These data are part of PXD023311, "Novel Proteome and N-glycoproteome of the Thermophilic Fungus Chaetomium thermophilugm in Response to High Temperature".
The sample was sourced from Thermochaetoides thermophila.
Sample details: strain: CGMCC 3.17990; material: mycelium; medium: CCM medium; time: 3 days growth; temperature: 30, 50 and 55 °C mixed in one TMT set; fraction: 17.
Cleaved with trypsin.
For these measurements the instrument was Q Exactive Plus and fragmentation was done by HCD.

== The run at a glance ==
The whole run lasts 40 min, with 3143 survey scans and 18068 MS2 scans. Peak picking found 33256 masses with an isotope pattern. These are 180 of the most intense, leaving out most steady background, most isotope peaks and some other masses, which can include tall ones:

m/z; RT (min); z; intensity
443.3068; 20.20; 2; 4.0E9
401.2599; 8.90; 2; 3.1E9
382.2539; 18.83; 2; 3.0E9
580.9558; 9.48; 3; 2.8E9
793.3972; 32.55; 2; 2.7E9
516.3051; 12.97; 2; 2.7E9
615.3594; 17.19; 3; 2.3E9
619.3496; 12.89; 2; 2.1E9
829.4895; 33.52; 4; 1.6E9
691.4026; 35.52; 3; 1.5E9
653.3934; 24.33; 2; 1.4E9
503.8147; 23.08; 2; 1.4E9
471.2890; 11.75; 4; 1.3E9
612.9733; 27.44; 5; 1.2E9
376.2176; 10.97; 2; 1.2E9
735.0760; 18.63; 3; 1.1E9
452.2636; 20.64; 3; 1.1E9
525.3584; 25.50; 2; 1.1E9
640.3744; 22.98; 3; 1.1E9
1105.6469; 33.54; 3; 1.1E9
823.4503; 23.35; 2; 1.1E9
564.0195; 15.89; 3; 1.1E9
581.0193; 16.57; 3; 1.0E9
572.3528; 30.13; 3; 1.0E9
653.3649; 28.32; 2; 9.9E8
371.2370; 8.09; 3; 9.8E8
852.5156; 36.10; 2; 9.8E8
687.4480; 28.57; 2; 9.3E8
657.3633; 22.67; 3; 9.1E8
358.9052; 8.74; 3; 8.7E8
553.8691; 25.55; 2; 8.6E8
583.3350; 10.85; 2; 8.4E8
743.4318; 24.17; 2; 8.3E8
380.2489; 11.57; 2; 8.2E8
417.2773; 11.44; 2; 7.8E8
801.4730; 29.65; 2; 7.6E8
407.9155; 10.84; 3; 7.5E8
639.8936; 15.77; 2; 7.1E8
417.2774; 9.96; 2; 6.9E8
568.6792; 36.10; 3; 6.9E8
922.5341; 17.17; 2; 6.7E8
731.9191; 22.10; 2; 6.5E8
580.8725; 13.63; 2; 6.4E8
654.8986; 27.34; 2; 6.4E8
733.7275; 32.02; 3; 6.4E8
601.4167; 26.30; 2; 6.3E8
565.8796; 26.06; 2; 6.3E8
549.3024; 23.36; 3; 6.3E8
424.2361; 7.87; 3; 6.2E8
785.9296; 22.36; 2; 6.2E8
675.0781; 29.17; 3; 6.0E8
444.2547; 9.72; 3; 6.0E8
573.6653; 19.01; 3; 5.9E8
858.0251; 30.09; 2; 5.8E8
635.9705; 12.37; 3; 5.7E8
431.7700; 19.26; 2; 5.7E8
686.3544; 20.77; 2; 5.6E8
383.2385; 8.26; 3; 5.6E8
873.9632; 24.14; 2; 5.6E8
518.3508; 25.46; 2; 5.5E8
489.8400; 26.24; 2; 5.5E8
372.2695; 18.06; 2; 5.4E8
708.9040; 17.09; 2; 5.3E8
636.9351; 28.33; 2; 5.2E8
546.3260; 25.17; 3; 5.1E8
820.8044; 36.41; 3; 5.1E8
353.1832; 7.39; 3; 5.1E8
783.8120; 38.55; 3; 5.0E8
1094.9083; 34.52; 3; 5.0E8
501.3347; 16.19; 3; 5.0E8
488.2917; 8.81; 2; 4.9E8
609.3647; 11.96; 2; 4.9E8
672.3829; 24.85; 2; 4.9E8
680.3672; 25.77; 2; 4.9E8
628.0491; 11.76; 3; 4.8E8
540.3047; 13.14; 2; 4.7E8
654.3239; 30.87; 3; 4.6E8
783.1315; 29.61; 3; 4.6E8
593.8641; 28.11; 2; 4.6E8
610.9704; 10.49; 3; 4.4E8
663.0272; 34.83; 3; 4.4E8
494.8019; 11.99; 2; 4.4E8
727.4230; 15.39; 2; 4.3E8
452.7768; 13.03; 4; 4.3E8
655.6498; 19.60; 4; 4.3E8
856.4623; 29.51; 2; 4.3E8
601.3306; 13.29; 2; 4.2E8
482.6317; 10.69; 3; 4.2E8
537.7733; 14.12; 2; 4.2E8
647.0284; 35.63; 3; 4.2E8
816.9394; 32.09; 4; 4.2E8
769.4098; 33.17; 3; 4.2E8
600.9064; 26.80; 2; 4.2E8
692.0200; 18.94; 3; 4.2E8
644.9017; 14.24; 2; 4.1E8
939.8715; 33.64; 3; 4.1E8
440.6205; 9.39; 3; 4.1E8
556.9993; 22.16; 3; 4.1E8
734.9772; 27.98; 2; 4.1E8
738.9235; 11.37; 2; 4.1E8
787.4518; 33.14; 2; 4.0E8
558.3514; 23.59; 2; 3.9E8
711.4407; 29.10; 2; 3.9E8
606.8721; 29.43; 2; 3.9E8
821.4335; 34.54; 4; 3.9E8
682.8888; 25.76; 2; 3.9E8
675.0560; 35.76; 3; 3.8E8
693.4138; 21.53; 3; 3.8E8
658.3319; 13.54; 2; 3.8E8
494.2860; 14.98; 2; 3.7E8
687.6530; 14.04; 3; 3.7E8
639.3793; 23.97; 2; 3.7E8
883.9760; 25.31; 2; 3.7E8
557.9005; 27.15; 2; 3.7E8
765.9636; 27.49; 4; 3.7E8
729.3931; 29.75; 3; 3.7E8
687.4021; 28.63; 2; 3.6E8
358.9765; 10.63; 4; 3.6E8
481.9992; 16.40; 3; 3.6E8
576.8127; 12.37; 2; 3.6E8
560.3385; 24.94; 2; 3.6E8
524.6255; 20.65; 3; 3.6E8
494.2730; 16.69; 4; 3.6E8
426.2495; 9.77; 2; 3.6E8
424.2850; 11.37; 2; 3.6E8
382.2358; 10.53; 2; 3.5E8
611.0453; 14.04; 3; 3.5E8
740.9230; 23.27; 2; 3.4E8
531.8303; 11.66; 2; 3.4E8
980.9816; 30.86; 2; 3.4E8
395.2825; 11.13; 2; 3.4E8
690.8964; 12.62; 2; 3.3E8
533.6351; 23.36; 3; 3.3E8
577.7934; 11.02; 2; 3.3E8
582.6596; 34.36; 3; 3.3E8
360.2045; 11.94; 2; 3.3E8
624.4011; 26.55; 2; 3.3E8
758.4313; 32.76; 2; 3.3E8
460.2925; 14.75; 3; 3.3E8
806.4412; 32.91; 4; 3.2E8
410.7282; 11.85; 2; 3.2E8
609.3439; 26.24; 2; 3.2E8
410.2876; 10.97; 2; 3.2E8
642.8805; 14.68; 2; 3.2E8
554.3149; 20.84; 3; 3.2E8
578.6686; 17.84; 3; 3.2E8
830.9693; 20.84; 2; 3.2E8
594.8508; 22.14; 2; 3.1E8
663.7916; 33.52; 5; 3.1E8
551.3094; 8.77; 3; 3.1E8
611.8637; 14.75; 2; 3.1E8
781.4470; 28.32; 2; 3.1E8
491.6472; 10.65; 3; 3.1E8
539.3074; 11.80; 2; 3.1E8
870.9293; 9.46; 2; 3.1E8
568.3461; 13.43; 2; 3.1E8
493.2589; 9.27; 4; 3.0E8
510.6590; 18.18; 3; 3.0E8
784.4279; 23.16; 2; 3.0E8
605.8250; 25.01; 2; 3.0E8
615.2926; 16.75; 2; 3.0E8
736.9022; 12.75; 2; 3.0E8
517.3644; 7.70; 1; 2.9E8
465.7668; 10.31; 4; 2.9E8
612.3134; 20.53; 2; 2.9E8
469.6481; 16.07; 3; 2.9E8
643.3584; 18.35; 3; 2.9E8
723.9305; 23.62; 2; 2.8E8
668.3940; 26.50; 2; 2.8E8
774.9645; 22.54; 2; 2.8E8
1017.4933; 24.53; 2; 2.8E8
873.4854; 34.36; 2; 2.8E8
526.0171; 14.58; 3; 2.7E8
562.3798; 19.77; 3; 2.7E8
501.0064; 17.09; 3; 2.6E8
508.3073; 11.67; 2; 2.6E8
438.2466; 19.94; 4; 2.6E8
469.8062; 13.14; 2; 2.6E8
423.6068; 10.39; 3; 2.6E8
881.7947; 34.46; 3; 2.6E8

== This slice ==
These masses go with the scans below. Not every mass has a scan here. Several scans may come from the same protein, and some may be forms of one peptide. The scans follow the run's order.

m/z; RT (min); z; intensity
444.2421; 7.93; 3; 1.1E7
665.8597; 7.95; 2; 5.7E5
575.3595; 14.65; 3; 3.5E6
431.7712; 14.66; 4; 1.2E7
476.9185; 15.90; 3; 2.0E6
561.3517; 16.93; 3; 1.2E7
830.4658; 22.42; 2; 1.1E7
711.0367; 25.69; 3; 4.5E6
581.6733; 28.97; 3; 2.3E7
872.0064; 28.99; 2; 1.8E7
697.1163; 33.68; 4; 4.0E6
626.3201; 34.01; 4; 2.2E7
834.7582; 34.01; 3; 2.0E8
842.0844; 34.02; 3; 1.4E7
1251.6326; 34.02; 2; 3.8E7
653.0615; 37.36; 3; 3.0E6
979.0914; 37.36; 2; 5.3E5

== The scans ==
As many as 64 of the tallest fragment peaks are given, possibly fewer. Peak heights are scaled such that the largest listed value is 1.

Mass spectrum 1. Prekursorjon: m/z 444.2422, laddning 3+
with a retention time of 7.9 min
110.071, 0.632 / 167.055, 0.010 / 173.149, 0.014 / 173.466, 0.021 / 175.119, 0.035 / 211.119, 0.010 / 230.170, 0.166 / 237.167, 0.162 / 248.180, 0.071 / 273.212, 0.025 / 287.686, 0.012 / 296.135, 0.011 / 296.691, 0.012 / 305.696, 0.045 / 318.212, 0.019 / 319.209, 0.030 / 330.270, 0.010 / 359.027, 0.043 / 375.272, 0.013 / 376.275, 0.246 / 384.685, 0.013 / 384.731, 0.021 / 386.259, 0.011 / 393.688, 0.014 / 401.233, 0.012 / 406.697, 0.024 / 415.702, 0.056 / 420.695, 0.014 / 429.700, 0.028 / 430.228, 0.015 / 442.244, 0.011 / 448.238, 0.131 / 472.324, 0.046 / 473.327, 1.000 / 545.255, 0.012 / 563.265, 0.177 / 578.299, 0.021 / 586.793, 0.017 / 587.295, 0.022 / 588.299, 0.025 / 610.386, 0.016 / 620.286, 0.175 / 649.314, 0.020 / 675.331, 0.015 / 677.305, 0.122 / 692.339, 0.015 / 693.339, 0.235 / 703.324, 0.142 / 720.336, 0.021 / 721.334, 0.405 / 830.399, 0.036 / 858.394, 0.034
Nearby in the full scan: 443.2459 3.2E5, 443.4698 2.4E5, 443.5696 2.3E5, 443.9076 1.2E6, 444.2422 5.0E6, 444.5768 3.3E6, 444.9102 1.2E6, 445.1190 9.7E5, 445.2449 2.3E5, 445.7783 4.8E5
Annotated peaks: 376.275 is y1+ +K[+229.1629]; 473.327 is y2+ +P; 237.167 is y2++; 610.386 is y3+ +H; 305.696 is y3++; 384.731 is y5++ +GT; 442.244 is y6++ +D; 448.238 is b1+ +[+229.1629]-W[+31.9898]; 563.265 is b2+ +D; 620.286 is b3+ +G; 721.334 is b4+ +T; 858.394 is b5+ +H; 429.700 is b5++; 545.255 is b2-H2O+; 703.324 is b4-H2O+; 420.695 is b5-H2O++; 693.339 is a4+; 830.399 is a5+; 296.135 is internal-GTH; 110.071 is immonium H; 230.170 is whole tag
Peptide matches:
* [+229.1629]-W[+31.9898]DGTHPK[+229.1629] - good

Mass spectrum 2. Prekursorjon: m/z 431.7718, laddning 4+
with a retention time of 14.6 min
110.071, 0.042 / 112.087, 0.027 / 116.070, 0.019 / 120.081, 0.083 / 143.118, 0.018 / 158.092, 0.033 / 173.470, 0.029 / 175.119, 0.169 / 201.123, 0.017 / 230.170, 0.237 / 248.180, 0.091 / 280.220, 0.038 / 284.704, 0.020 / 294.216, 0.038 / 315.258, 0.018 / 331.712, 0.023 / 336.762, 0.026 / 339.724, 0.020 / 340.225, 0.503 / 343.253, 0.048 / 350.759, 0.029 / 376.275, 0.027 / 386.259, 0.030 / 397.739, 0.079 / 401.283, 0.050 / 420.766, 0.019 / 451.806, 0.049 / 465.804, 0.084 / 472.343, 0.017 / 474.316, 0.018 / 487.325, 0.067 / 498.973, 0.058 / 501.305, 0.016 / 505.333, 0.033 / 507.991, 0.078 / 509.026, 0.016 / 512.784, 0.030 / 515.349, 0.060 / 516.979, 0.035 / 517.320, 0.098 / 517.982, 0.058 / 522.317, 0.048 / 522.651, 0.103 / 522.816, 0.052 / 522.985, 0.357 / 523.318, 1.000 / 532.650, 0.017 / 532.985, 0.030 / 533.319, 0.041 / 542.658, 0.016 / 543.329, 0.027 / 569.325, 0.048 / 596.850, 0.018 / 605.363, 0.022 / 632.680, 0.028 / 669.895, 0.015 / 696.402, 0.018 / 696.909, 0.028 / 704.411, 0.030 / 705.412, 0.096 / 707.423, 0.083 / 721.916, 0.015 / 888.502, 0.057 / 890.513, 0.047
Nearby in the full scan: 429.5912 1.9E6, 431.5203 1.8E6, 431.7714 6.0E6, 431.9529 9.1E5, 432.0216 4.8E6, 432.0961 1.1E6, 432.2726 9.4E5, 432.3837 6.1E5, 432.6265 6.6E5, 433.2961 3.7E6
Annotated peaks: 175.119 is y1+ +R; 340.225 is y3++ +FK[+229.1629]; 397.739 is y4++ +D; 512.784 is y6++ +TE; 569.325 is y7++ +L; 294.216 is b1++ +[+229.1629]-K[+229.1629]; 350.759 is b2++ +L; 401.283 is b3++ +T; 465.804 is b4++ +E; 523.318 is b5++ +D; 596.850 is b6++ +F; 517.320 is b7+++ +K[+229.1629]; 158.092 is y1-NH3+; 515.349 is y2-NH3+; 331.712 is y3-NH3++; 505.333 is internal-FK[+229.1629]; 112.087 is immonium R-NH3; 120.081 is immonium F; 230.170 is whole tag
Peptide matches:
* [+229.1629]-K[+229.1629]LTEDFK[+229.1629]R - firm

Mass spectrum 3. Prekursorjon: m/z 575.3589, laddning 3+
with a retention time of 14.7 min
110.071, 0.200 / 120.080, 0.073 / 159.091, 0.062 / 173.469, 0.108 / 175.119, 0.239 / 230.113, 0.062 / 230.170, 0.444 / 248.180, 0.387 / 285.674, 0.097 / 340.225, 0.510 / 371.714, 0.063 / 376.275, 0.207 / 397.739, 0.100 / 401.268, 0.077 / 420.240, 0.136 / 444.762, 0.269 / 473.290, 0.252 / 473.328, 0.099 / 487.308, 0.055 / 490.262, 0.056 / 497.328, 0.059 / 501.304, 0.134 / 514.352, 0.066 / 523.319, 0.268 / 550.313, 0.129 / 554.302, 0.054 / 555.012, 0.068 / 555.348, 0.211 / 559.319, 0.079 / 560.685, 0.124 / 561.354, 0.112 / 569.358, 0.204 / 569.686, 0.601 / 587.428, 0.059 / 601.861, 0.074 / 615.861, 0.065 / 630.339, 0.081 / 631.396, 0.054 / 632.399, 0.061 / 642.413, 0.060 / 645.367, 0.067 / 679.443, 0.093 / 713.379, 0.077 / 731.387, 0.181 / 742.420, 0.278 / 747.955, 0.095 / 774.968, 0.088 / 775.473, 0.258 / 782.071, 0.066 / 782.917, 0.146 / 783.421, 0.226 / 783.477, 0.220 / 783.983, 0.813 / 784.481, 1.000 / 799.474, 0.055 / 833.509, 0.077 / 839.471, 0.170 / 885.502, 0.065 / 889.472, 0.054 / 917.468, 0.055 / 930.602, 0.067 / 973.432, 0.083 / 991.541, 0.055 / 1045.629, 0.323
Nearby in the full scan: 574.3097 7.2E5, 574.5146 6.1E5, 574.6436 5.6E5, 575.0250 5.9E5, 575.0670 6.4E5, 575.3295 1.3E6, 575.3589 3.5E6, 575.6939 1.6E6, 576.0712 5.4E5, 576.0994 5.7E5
The same neutral mass as scan 2, in a different charge state and at about the same time. Shared peaks include that scan's b5++, y1+, y3++ and y4++.
Annotated peaks: 175.119 is y1+ +R; 679.443 is y3+ +FK[+229.1629]; 340.225 is y3++; 397.739 is y4++ +D; 587.428 is b1+ +[+229.1629]-K[+229.1629]; 930.602 is b4+ +LTE; 1045.629 is b5+ +D; 523.319 is b5++; 775.473 is b7++ +FK[+229.1629]; 569.358 is precursor-H2O+++; 569.686 is precursor-NH3+++; 120.080 is immonium F; 230.170 is whole tag
Peptide matches:
* [+229.1629]-K[+229.1629]LTEDFK[+229.1629]R - good

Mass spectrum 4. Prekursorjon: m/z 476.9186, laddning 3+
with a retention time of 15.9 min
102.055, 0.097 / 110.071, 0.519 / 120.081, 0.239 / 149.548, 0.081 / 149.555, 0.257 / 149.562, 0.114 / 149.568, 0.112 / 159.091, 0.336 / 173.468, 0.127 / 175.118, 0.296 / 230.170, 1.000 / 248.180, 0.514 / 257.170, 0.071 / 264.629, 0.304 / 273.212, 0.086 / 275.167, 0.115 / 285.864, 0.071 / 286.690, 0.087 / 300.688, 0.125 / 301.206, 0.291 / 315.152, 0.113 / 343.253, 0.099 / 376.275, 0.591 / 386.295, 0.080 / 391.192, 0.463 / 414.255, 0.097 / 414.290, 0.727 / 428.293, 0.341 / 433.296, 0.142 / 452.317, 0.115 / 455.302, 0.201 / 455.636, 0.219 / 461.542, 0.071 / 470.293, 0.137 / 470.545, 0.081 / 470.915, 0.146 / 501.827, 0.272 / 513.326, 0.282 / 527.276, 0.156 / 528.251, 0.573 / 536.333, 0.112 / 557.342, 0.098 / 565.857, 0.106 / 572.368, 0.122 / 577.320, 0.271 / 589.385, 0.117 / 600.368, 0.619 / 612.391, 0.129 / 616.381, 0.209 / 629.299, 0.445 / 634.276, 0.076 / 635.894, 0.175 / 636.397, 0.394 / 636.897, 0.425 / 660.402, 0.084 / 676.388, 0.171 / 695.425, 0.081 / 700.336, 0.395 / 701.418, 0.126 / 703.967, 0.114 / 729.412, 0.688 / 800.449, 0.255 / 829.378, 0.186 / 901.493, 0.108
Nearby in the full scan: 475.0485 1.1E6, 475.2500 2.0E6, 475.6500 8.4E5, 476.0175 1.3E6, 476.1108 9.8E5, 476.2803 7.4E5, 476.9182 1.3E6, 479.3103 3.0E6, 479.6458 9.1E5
Annotated peaks: 175.118 is y1+ +R; 391.192 is y3+ +SE; 528.251 is y4+ +H; 264.629 is y4++; 629.299 is y5+ +T; 315.152 is y5++; 700.336 is y6+ +A; 829.378 is y7+ +E; 301.206 is b1+ +[+229.1629]-A; 414.290 is b2+ +L; 600.368 is b3+ +W; 729.412 is b4+ +E; 800.449 is b5+ +A; 901.493 is b6+ +T; 273.212 is a1+; 386.295 is a2+; 701.418 is a4+; 470.915 is precursor-H2O+++; 102.055 is immonium E; 110.071 is immonium H; 159.091 is immonium W; 230.170 is whole tag
Peptide matches:
* [+229.1629]-ALWEATHSER - firm

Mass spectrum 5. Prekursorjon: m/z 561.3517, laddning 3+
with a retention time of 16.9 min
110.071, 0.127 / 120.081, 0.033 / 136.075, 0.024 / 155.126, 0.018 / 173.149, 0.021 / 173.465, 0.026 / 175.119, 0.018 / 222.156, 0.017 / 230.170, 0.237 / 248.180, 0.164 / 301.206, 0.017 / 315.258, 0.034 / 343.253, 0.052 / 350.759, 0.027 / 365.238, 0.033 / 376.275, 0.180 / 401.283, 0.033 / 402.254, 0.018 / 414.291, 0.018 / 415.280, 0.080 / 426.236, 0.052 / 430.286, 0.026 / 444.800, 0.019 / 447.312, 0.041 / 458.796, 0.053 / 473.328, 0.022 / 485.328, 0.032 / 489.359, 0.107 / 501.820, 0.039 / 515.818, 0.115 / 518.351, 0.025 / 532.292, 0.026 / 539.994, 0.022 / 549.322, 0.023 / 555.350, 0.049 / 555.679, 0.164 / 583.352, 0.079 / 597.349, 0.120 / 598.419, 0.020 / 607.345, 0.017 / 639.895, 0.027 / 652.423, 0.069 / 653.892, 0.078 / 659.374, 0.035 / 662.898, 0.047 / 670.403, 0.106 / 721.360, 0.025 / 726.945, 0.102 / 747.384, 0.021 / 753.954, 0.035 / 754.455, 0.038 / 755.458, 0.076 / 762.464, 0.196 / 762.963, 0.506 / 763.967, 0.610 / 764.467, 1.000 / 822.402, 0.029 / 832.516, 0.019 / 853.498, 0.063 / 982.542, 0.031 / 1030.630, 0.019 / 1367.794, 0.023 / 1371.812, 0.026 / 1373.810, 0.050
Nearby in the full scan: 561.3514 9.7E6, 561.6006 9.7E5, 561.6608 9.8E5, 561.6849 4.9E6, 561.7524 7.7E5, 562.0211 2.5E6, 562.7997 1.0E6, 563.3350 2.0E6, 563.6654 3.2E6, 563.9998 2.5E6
Annotated peaks: 376.275 is y1+ +K[+229.1629]; 489.359 is y2+ +L; 652.423 is y3+ +Y; 853.498 is y5+ +SN; 982.542 is y6+ +E; 670.403 is y7++ +K[+229.1629]; 343.253 is b1+ +[+229.1629]-I; 350.759 is b2++ +K[+229.1629]; 415.280 is b3++ +E; 458.796 is b4++ +S; 1030.630 is b5+ +N; 515.818 is b5++; 597.349 is b6++ +Y; 653.892 is b7++ +L; 315.258 is a1+; 555.350 is precursor-H2O+++; 555.679 is precursor-NH3+++; 136.075 is immonium Y; 230.170 is whole tag
Peptide matches:
* [+229.1629]-IK[+229.1629]ESNYLK[+229.1629] - firm

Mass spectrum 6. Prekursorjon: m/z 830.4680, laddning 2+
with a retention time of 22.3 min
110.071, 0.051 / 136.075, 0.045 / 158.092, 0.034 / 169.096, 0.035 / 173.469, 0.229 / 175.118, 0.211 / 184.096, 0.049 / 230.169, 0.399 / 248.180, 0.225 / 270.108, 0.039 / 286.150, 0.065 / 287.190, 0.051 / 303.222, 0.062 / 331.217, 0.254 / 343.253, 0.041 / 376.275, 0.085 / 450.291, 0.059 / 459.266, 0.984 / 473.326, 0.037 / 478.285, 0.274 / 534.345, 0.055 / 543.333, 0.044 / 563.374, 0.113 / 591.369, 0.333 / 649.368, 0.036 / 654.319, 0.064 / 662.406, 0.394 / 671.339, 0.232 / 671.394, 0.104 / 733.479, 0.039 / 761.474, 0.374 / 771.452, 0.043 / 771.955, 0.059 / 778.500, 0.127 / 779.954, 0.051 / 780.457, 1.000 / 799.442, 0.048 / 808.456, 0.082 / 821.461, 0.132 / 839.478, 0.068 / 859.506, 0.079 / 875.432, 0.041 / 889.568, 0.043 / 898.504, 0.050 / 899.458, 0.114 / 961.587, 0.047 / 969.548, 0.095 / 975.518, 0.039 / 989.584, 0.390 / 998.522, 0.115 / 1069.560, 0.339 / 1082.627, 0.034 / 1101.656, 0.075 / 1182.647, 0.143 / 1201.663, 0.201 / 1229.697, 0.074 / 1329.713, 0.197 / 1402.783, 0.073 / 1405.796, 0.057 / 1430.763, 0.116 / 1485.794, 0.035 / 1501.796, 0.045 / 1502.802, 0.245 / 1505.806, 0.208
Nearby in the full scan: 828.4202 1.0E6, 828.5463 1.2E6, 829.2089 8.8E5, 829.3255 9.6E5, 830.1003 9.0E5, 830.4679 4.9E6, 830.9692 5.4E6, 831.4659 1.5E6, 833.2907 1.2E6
Annotated peaks: none made
Peptide matches: no reliable match

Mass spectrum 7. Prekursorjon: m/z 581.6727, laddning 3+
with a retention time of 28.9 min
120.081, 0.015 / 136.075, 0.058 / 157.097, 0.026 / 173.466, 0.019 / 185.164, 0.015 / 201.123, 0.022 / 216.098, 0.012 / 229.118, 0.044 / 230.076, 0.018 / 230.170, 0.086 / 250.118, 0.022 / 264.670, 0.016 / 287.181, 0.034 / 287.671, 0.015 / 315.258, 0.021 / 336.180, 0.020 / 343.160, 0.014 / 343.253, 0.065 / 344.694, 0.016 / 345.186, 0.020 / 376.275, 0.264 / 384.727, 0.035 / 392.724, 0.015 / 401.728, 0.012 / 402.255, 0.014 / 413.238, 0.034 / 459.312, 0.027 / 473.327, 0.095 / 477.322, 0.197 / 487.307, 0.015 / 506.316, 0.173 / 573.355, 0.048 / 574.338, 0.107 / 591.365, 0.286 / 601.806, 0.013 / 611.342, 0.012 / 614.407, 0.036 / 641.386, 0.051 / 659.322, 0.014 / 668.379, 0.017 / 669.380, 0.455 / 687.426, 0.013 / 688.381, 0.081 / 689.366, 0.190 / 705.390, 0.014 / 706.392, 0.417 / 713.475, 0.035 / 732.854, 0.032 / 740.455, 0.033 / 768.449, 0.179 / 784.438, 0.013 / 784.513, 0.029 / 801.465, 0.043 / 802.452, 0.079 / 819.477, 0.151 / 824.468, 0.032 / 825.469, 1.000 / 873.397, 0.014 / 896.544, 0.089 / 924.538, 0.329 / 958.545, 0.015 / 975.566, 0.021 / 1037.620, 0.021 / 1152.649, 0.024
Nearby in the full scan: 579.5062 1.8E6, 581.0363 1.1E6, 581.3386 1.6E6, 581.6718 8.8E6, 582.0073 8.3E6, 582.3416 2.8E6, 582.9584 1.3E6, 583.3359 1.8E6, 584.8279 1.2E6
Annotated peaks: 376.275 is y1+ +K[+229.1629]; 477.322 is y2+ +T; 591.365 is y3+ +N; 706.392 is y4+ +D; 819.477 is y5+ +L; 975.566 is y7+ +GV; 413.238 is y9+++ +YV; 343.253 is b1+ +[+229.1629]-L; 506.316 is b2+ +Y; 669.380 is b3+ +Y; 768.449 is b4+ +V; 825.469 is b5+ +G; 924.538 is b6+ +V; 1037.620 is b7+ +L; 1152.649 is b8+ +D; 459.312 is y2-H2O+; 573.355 is y3-H2O+; 574.338 is y3-NH3+; 287.181 is y3-H2O++; 287.671 is y3-NH3++; 688.381 is y4-H2O+; 689.366 is y4-NH3+; 344.694 is y4-H2O++; 345.186 is y4-NH3++; 801.465 is y5-H2O+; 802.452 is y5-NH3+; 401.728 is y5-NH3++; 958.545 is y7-NH3+; 315.258 is a1+; 641.386 is a3+; 740.455 is a4+; 896.544 is a6+; 157.097 is internal-VG; 201.123 is internal-LD-CO; 216.098 is internal-NT; 229.118 is internal-LD; 230.076 is internal-DN; 343.160 is internal-LDN; 136.075 is immonium Y; 230.170 is whole tag
Peptide matches:
* [+229.1629]-LYYVGVLDNTK[+229.1629] - firm

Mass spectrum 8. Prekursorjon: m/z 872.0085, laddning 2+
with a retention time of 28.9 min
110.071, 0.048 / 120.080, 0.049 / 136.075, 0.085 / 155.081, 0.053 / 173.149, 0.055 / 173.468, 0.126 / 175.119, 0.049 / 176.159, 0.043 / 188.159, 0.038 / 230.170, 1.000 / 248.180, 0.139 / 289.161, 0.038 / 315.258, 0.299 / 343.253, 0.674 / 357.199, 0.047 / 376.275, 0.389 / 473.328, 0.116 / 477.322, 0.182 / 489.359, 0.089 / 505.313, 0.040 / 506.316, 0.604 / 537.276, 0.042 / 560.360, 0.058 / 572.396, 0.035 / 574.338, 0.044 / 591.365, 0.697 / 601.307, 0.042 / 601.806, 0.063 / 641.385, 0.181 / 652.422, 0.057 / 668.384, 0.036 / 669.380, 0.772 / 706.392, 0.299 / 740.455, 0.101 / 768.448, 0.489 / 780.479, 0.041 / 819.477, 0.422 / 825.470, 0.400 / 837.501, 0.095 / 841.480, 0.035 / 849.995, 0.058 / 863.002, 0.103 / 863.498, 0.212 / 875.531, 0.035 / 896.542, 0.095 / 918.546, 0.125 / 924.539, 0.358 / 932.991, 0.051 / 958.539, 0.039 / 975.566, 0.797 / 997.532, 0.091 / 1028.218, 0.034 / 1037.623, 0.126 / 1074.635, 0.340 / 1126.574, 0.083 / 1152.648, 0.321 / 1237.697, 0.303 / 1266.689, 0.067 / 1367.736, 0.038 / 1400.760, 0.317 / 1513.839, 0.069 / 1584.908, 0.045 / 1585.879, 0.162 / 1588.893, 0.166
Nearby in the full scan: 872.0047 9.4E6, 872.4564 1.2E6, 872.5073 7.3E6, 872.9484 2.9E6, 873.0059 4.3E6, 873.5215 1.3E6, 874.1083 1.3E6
The same neutral mass as scan 7, at another charge and at about the same time. The peaks in common include scan 7's b7+, b8+, y1+, y2+, y3+, y4+, y5+ and y7+.
Annotated peaks: 376.275 is y1+ +K[+229.1629]; 477.322 is y2+ +T; 591.365 is y3+ +N; 706.392 is y4+ +D; 819.477 is y5+ +L; 918.546 is y6+ +V; 975.566 is y7+ +G; 1074.635 is y8+ +V; 1237.697 is y9+ +Y; 1400.760 is y10+ +Y; 343.253 is b1+ +[+229.1629]-L; 506.316 is b2+ +Y; 669.380 is b3+ +Y; 768.448 is b4+ +V; 825.470 is b5+ +G; 924.539 is b6+ +V; 1037.623 is b7+ +L; 1152.648 is b8+ +D; 1266.689 is b9+ +N; 1367.736 is b10+ +T; 574.338 is y3-NH3+; 958.539 is y7-NH3+; 315.258 is a1+; 641.385 is a3+; 740.455 is a4+; 896.542 is a6+; 863.002 is precursor-H2O++; 863.498 is precursor-NH3++; 136.075 is immonium Y; 230.170 is whole tag
Peptide matches:
* [+229.1629]-LYYVGVLDNTK[+229.1629] - firm

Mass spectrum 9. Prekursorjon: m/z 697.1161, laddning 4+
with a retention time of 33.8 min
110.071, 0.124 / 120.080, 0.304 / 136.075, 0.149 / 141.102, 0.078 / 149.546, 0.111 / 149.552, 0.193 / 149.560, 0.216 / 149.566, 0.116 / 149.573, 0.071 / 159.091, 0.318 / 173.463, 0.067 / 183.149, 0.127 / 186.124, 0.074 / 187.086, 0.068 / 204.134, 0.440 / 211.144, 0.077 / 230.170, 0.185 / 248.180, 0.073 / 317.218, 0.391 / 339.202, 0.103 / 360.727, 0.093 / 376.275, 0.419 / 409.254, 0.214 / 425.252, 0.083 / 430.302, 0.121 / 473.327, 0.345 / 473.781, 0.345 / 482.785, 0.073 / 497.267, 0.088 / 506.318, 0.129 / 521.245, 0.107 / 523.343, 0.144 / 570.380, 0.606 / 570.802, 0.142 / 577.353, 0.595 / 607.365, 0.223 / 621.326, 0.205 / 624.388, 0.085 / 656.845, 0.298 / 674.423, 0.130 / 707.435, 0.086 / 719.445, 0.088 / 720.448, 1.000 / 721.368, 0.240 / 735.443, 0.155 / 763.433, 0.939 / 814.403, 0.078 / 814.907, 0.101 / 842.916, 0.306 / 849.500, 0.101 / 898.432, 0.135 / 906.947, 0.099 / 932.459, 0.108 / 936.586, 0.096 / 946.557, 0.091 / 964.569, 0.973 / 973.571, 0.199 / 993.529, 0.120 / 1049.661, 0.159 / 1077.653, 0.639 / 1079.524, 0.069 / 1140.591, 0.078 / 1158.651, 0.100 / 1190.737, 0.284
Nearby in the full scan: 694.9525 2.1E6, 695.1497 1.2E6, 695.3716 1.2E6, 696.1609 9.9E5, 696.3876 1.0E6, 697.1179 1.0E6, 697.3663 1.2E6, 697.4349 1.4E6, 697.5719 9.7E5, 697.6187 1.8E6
Annotated peaks: none made
Peptide matches: none found

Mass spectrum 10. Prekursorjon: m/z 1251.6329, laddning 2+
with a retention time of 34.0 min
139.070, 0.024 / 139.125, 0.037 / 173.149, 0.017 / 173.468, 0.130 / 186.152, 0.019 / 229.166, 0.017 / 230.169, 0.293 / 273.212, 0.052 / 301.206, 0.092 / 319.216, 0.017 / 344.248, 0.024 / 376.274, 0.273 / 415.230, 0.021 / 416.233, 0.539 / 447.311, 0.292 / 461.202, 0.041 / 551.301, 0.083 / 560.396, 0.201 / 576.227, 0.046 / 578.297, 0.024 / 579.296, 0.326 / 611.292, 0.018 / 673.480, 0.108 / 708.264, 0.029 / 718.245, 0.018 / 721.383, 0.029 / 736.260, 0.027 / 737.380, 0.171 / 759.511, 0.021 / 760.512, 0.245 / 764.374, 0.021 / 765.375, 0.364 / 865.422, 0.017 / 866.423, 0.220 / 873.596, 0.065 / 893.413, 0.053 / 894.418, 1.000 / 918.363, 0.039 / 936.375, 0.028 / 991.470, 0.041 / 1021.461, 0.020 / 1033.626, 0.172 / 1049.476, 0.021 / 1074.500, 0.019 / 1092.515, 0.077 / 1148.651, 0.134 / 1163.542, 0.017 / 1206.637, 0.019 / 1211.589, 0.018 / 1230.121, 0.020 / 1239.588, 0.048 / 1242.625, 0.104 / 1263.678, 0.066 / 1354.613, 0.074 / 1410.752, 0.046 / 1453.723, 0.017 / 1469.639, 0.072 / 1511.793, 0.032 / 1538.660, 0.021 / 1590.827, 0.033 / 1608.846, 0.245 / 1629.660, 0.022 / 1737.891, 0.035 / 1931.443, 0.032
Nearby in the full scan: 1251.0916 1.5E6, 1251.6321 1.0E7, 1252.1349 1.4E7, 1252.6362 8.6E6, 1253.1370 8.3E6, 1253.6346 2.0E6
Annotated peaks: 376.274 is y1+ +K[+229.1629]; 447.311 is y2+ +A; 560.396 is y3+ +L; 673.480 is y4+ +L; 760.512 is y5+ +S; 873.596 is y6+ +I; 1033.626 is y7+ +C[+57.0215]; 1148.651 is y8+ +D; 1263.678 is y9+ +D; 1410.752 is y10+ +F; 1511.793 is y11+ +T; 1608.846 is y12+ +P; 1737.891 is y13+ +E; 301.206 is b1+ +[+229.1629]-A; 416.233 is b2+ +D; 579.296 is b3+ +Y; 765.375 is b4+ +W; 894.418 is b5+ +E; 991.470 is b6+ +P; 1092.515 is b7+ +T; 1239.588 is b8+ +F; 1354.613 is b9+ +D; 1469.639 is b10+ +D; 1629.660 is b11+ +C[+57.0215]; 1590.827 is y12-H2O+; 1074.500 is b7-H2O+; 273.212 is a1+; 551.301 is a3+; 737.380 is a4+; 866.423 is a5+; 1211.589 is a8+; 1242.625 is precursor-H2O++; 461.202 is internal-PTFD; 576.227 is internal-PTFDD; 736.260 is internal-PTFDDC[+57.0215]; 230.169 is whole tag
Peptide matches:
* [+229.1629]-ADYWEPTFDDC[+57.0215]ISLLAK[+229.1629] - firm

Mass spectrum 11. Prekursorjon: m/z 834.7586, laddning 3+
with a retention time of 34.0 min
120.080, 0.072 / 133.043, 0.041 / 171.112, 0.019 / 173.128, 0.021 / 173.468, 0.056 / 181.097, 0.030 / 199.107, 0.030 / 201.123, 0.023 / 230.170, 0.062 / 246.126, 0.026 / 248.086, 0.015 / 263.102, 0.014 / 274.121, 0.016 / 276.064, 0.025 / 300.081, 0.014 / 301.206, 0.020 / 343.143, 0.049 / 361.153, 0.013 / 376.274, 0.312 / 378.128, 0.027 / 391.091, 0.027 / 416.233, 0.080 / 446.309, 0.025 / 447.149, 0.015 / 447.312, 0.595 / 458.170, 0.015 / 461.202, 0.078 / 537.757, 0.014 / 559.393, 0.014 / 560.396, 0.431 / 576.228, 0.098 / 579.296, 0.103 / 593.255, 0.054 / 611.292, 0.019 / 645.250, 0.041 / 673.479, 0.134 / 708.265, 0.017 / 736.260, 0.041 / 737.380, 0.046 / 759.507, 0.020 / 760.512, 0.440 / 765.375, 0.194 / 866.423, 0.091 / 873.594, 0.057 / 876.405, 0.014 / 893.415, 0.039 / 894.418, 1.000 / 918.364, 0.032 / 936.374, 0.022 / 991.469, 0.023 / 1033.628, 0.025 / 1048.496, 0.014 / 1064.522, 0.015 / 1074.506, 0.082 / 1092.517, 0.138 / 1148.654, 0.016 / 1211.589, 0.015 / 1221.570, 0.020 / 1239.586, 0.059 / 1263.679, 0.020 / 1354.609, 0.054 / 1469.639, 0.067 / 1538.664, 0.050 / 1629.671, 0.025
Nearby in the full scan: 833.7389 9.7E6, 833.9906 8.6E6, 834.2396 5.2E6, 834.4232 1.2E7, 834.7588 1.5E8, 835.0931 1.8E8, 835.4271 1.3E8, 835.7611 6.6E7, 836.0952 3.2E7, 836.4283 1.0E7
Same neutral mass as scan 10, at another charge and at about the same time. Recurring here: that scan's y2+, y3+, y4+, y5+, y6+, y7+, y8+ and y9+.
Annotated peaks: 376.274 is y1+ +K[+229.1629]; 447.312 is y2+ +A; 560.396 is y3+ +L; 673.479 is y4+ +L; 760.512 is y5+ +S; 873.594 is y6+ +I; 1033.628 is y7+ +C[+57.0215]; 1148.654 is y8+ +D; 1263.679 is y9+ +D; 301.206 is b1+ +[+229.1629]-A; 416.233 is b2+ +D; 579.296 is b3+ +Y; 765.375 is b4+ +W; 894.418 is b5+ +E; 991.469 is b6+ +P; 1092.517 is b7+ +T; 1239.586 is b8+ +F; 1354.609 is b9+ +D; 1469.639 is b10+ +D; 1629.671 is b11+ +C[+57.0215]; 876.405 is b5-H2O+; 1074.506 is b7-H2O+; 1221.570 is b8-H2O+; 737.380 is a4+; 866.423 is a5+; 1064.522 is a7+; 1211.589 is a8+; 171.112 is internal-PT-CO; 173.128 is internal-IS-CO; 181.097 is internal-PT-H2O; 199.107 is internal-PT; 201.123 is internal-IS; 246.126 is internal-C[+57.0215]I-CO; 263.102 is internal-FD; 274.121 is internal-C[+57.0215]I; 276.064 is internal-DC[+57.0215]; 343.143 is internal-C[+57.0215]IS-H2O; 361.153 is internal-C[+57.0215]IS; 378.128 is internal-FDD; 391.091 is internal-DDC[+57.0215]; 461.202 is internal-PTFD; 576.228 is internal-PTFDD; 736.260 is internal-PTFDDC[+57.0215]; 120.080 is immonium F; 133.043 is immonium C(cam); 230.170 is whole tag
Peptide matches:
* [+229.1629]-ADYWEPTFDDC[+57.0215]ISLLAK[+229.1629] - firm

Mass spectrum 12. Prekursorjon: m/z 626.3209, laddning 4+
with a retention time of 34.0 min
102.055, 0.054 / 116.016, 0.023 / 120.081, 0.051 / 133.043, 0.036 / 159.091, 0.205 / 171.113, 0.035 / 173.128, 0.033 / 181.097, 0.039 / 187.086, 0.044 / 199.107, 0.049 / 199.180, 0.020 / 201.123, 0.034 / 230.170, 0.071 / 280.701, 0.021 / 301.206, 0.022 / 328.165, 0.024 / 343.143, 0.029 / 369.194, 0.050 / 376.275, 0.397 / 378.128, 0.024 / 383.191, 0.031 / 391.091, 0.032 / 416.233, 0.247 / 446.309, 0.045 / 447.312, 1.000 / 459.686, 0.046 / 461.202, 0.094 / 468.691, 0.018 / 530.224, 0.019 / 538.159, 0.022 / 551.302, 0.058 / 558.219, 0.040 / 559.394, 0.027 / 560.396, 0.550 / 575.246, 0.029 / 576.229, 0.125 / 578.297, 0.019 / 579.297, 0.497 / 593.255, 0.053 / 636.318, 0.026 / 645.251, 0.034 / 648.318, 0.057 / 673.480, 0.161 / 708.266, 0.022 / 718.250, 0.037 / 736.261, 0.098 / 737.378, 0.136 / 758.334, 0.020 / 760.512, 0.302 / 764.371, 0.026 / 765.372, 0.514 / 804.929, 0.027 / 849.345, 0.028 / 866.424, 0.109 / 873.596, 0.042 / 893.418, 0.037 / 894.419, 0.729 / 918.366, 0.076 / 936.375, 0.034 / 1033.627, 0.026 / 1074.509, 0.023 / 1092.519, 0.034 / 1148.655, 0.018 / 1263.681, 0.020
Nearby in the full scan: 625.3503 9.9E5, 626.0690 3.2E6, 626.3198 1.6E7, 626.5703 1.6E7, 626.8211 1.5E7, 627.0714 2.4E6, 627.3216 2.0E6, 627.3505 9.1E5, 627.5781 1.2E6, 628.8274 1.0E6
Same neutral mass as scan 11, at another charge and at about the same time. Recurring here: scan 11's y2+, y3+, y4+, y5+, y6+, y7+, y8+ and y9+.
Annotated peaks: 376.275 is y1+ +K[+229.1629]; 447.312 is y2+ +A; 560.396 is y3+ +L; 280.701 is y3++; 673.480 is y4+ +L; 760.512 is y5+ +S; 873.596 is y6+ +I; 1033.627 is y7+ +C[+57.0215]; 1148.655 is y8+ +D; 1263.681 is y9+ +D; 804.929 is y12++ +PTF; 301.206 is b1+ +[+229.1629]-A; 416.233 is b2+ +D; 579.297 is b3+ +Y; 765.372 is b4+ +W; 894.419 is b5+ +E; 1092.519 is b7+ +PT; 1074.509 is b7-H2O+; 551.302 is a3+; 737.378 is a4+; 866.424 is a5+; 171.113 is internal-PT-CO; 173.128 is internal-IS-CO; 181.097 is internal-PT-H2O; 199.107 is internal-PT; 201.123 is internal-IS; 378.128 is internal-FDD; 391.091 is internal-DDC[+57.0215]; 461.202 is internal-PTFD; 538.159 is internal-FDDC[+57.0215]; 576.229 is internal-PTFDD; 736.261 is internal-PTFDDC[+57.0215]; 102.055 is immonium E; 120.081 is immonium F; 133.043 is immonium C(cam); 159.091 is immonium W; 230.170 is whole tag
Peptide matches:
* [+229.1629]-ADYWEPTFDDC[+57.0215]ISLLAK[+229.1629] - firm

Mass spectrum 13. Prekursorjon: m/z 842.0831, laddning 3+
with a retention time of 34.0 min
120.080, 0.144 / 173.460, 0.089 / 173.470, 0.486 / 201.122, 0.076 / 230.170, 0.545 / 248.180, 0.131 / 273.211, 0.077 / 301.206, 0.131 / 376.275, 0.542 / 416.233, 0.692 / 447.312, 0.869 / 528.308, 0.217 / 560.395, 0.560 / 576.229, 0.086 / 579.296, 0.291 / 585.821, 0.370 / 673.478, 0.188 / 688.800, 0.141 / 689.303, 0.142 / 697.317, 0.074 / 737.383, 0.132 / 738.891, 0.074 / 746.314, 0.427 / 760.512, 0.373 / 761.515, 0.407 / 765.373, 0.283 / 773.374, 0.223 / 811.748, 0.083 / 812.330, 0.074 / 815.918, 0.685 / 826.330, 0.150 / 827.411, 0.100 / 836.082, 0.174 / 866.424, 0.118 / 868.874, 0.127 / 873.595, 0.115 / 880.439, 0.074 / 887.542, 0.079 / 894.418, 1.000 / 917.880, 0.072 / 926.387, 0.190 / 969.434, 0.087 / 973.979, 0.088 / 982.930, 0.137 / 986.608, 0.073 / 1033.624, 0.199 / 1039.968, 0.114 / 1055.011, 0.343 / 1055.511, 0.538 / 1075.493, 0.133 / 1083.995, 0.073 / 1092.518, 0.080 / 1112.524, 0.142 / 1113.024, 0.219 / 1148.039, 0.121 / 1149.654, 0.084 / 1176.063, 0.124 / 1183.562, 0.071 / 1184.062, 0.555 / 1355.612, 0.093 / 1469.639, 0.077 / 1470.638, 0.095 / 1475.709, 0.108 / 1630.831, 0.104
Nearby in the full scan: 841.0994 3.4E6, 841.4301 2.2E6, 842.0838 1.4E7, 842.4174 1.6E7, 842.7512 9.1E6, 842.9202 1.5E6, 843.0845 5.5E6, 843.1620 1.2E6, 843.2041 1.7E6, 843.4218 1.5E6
Relative to scan 12, the neutral mass is about 21.97 Da heavier. Recurring here: scan 12's b7+, y1+, y2+, y3+, y4+, y5+, y6+ and y7+. Shifted by that mass, divided by the ion's charge: that scan's y12++ to 815.918.
Annotated peaks: 376.275 is y1+ +K[+229.1629]; 447.312 is y2+ +A; 560.395 is y3+ +L; 673.478 is y4+ +L; 760.512 is y5+ +S; 873.595 is y6+ +I; 1033.624 is y7+ +C[+57.0215]; 585.821 is y8++ +D[+21.9819]; 1630.831 is y12+; 815.918 is y12++; 880.439 is y13++ +E; 1055.011 is y15++ +YW; 1112.524 is y16++ +D; 301.206 is b1+ +[+229.1629]-A; 416.233 is b2+ +D; 579.296 is b3+ +Y; 765.373 is b4+ +W; 894.418 is b5+ +E; 1092.518 is b7+ +PT; 273.211 is a1+; 737.383 is a4+; 866.424 is a5+; 836.082 is precursor-H2O+++; 201.122 is internal-IS; 120.080 is immonium F; 230.170 is whole tag; 1055.511 is y15++ isotope; 1113.024 is y16++ isotope
Peptide matches:
* [+229.1629]-ADYWEPTFDDC[+57.0215]ISLLAK[+229.1629] with a sodium ion in place of a proton (+21.982 Da); the site is not settled - good

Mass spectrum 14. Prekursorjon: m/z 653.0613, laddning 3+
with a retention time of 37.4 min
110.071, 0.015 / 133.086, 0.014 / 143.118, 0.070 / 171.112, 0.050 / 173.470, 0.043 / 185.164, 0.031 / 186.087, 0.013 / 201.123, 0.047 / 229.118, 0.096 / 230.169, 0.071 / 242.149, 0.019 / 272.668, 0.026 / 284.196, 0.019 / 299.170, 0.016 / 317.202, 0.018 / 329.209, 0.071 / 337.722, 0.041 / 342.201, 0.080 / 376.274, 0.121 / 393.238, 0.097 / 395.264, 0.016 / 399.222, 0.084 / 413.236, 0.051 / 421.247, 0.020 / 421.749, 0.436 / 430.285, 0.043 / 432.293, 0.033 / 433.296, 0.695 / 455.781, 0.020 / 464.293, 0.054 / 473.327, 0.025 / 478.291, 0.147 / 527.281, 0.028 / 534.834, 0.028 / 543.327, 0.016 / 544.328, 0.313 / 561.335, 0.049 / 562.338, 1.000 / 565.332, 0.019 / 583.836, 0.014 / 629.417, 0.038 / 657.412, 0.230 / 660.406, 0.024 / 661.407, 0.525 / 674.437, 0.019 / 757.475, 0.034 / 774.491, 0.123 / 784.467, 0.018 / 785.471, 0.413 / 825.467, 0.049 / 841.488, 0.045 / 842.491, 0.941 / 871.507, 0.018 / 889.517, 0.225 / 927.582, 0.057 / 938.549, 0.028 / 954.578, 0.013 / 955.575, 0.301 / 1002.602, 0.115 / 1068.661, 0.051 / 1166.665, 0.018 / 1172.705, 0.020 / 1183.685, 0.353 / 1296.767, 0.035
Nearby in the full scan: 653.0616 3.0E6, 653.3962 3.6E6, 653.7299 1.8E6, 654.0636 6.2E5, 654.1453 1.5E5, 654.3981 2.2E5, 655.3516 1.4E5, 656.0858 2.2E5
Annotated peaks: 376.274 is y1+ +K[+229.1629]; 433.296 is y2+ +G; 562.338 is y3+ +E; 661.407 is y4+ +V; 774.491 is y5+ +L; 889.517 is y6+ +D; 1002.602 is y7+ +L; 1172.705 is y9+ +GI; 317.202 is b1+ +[+229.1629]-S; 430.285 is b2+ +I; 544.328 is b3+ +N; 657.412 is b4+ +L; 785.471 is b5+ +Q; 842.491 is b6+ +G; 955.575 is b7+ +I; 1068.661 is b8+ +L; 1183.685 is b9+ +D; 1296.767 is b10+ +L; 272.668 is y3-H2O++; 871.507 is y6-H2O+; 825.467 is b6-NH3+; 938.549 is b7-NH3+; 1166.665 is b9-NH3+; 629.417 is a4+; 757.475 is a5+; 927.582 is a7+; 143.118 is internal-GI-CO; 171.112 is internal-GI; 186.087 is internal-QG; 201.123 is internal-LD-CO; 229.118 is internal-LD; 242.149 is internal-LQ; 284.196 is internal-GIL; 299.170 is internal-LQG; 342.201 is internal-ILD; 399.222 is internal-GILD; 230.169 is whole tag
Peptide matches:
* [+229.1629]-SINLQGILDLVEGK[+229.1629] - firm

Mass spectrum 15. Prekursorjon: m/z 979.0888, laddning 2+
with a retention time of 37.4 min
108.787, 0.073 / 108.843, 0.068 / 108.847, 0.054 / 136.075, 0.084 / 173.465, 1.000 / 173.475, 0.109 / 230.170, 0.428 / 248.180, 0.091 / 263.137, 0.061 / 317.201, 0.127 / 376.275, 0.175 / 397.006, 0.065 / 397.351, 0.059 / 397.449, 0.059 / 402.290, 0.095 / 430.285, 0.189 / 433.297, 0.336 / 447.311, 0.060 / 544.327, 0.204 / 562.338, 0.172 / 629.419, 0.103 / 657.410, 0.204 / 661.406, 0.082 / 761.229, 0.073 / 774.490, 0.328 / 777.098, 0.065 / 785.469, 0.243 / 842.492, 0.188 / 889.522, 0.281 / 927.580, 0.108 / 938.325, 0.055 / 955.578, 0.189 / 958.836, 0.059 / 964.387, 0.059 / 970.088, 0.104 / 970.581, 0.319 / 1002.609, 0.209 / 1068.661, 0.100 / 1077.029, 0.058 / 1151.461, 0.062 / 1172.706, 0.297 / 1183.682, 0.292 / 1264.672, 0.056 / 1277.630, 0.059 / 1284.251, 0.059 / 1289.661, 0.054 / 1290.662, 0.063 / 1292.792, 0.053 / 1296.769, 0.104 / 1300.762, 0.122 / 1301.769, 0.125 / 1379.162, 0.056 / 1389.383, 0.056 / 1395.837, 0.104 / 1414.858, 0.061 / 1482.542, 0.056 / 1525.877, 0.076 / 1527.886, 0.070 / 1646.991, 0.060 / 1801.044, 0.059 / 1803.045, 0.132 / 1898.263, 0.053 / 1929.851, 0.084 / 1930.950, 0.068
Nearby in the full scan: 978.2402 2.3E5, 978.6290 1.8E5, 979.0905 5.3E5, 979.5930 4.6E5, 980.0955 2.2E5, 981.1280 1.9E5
The same neutral mass as scan 14, at another charge and at about the same time. The peaks in common include scan 14's y1+, y2+, y3+, y4+, y5+, y6+, y7+ and y9+.
Annotated peaks: 376.275 is y1+ +K[+229.1629]; 433.297 is y2+ +G; 562.338 is y3+ +E; 661.406 is y4+ +V; 774.490 is y5+ +L; 889.522 is y6+ +D; 1002.609 is y7+ +L; 1172.706 is y9+ +GI; 1300.762 is y10+ +Q; 1527.886 is y12+ +NL; 317.201 is b1+ +[+229.1629]-S; 430.285 is b2+ +I; 544.327 is b3+ +N; 657.410 is b4+ +L; 785.469 is b5+ +Q; 842.492 is b6+ +G; 955.578 is b7+ +I; 1068.661 is b8+ +L; 1183.682 is b9+ +D; 1296.769 is b10+ +L; 1395.837 is b11+ +V; 402.290 is a2+; 629.419 is a4+; 927.580 is a7+; 970.088 is precursor-H2O++; 970.581 is precursor-NH3++; 230.170 is whole tag; 1301.769 is y10+ isotope
Peptide matches:
* [+229.1629]-SINLQGILDLVEGK[+229.1629] - firm

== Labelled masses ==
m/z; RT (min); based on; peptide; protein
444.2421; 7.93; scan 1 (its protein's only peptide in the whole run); [+229.1629]-W[+31.9898]DGTHPK[+229.1629]; Secreted protein (G0SB73) (rests on one peptide)
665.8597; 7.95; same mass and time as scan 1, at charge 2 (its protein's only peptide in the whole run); [+229.1629]-W[+31.9898]DGTHPK[+229.1629]; Secreted protein (G0SB73) (rests on one peptide)
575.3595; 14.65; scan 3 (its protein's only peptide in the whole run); [+229.1629]-K[+229.1629]LTEDFK[+229.1629]R; Uncharacterized protein (G0S6J9) (rests on one peptide)
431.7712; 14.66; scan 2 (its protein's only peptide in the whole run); [+229.1629]-K[+229.1629]LTEDFK[+229.1629]R; Uncharacterized protein (G0S6J9) (rests on one peptide)
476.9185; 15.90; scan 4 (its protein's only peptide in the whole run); [+229.1629]-ALWEATHSER; Sterol 3-beta-glucosyltransferase (G0SB85) (rests on one peptide)
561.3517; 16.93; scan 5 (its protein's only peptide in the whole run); [+229.1629]-IK[+229.1629]ESNYLK[+229.1629]; Large ribosomal subunit protein mL54 (G0SEZ2) (rests on one peptide)
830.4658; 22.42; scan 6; unlabelled; -
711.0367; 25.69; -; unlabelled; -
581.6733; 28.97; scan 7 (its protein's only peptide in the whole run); [+229.1629]-LYYVGVLDNTK[+229.1629]; Synaptobrevin homolog YKT6 (G0S6C4) (rests on one peptide)
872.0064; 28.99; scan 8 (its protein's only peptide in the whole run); [+229.1629]-LYYVGVLDNTK[+229.1629]; Synaptobrevin homolog YKT6 (G0S6C4) (rests on one peptide)
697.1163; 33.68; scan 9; unlabelled; -
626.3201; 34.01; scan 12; [+229.1629]-ADYWEPTFDDC[+57.0215]ISLLAK[+229.1629]; Citrate synthase (G0S0Q0)
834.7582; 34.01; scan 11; [+229.1629]-ADYWEPTFDDC[+57.0215]ISLLAK[+229.1629]; Citrate synthase (G0S0Q0)
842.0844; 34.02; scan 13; [+229.1629]-ADYWEPTFDDC[+57.0215]ISLLAK[+229.1629], carrying a sodium ion in place of a proton (+21.982 Da) at an undetermined site; Citrate synthase (G0S0Q0)
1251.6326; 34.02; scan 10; [+229.1629]-ADYWEPTFDDC[+57.0215]ISLLAK[+229.1629]; Citrate synthase (G0S0Q0)
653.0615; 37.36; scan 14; [+229.1629]-SINLQGILDLVEGK[+229.1629]; Citrate synthase (G0S0Q0)
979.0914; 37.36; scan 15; [+229.1629]-SINLQGILDLVEGK[+229.1629]; Citrate synthase (G0S0Q0)

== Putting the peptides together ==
- Scans 10, 11, 12, 13, 14 and 15: 2 peptides of Citrate synthase (CTHT_0010810, G0S0Q0, Chaetomium thermophilum). These scans cover residues 195-211 and 460-473 of its 473 residues.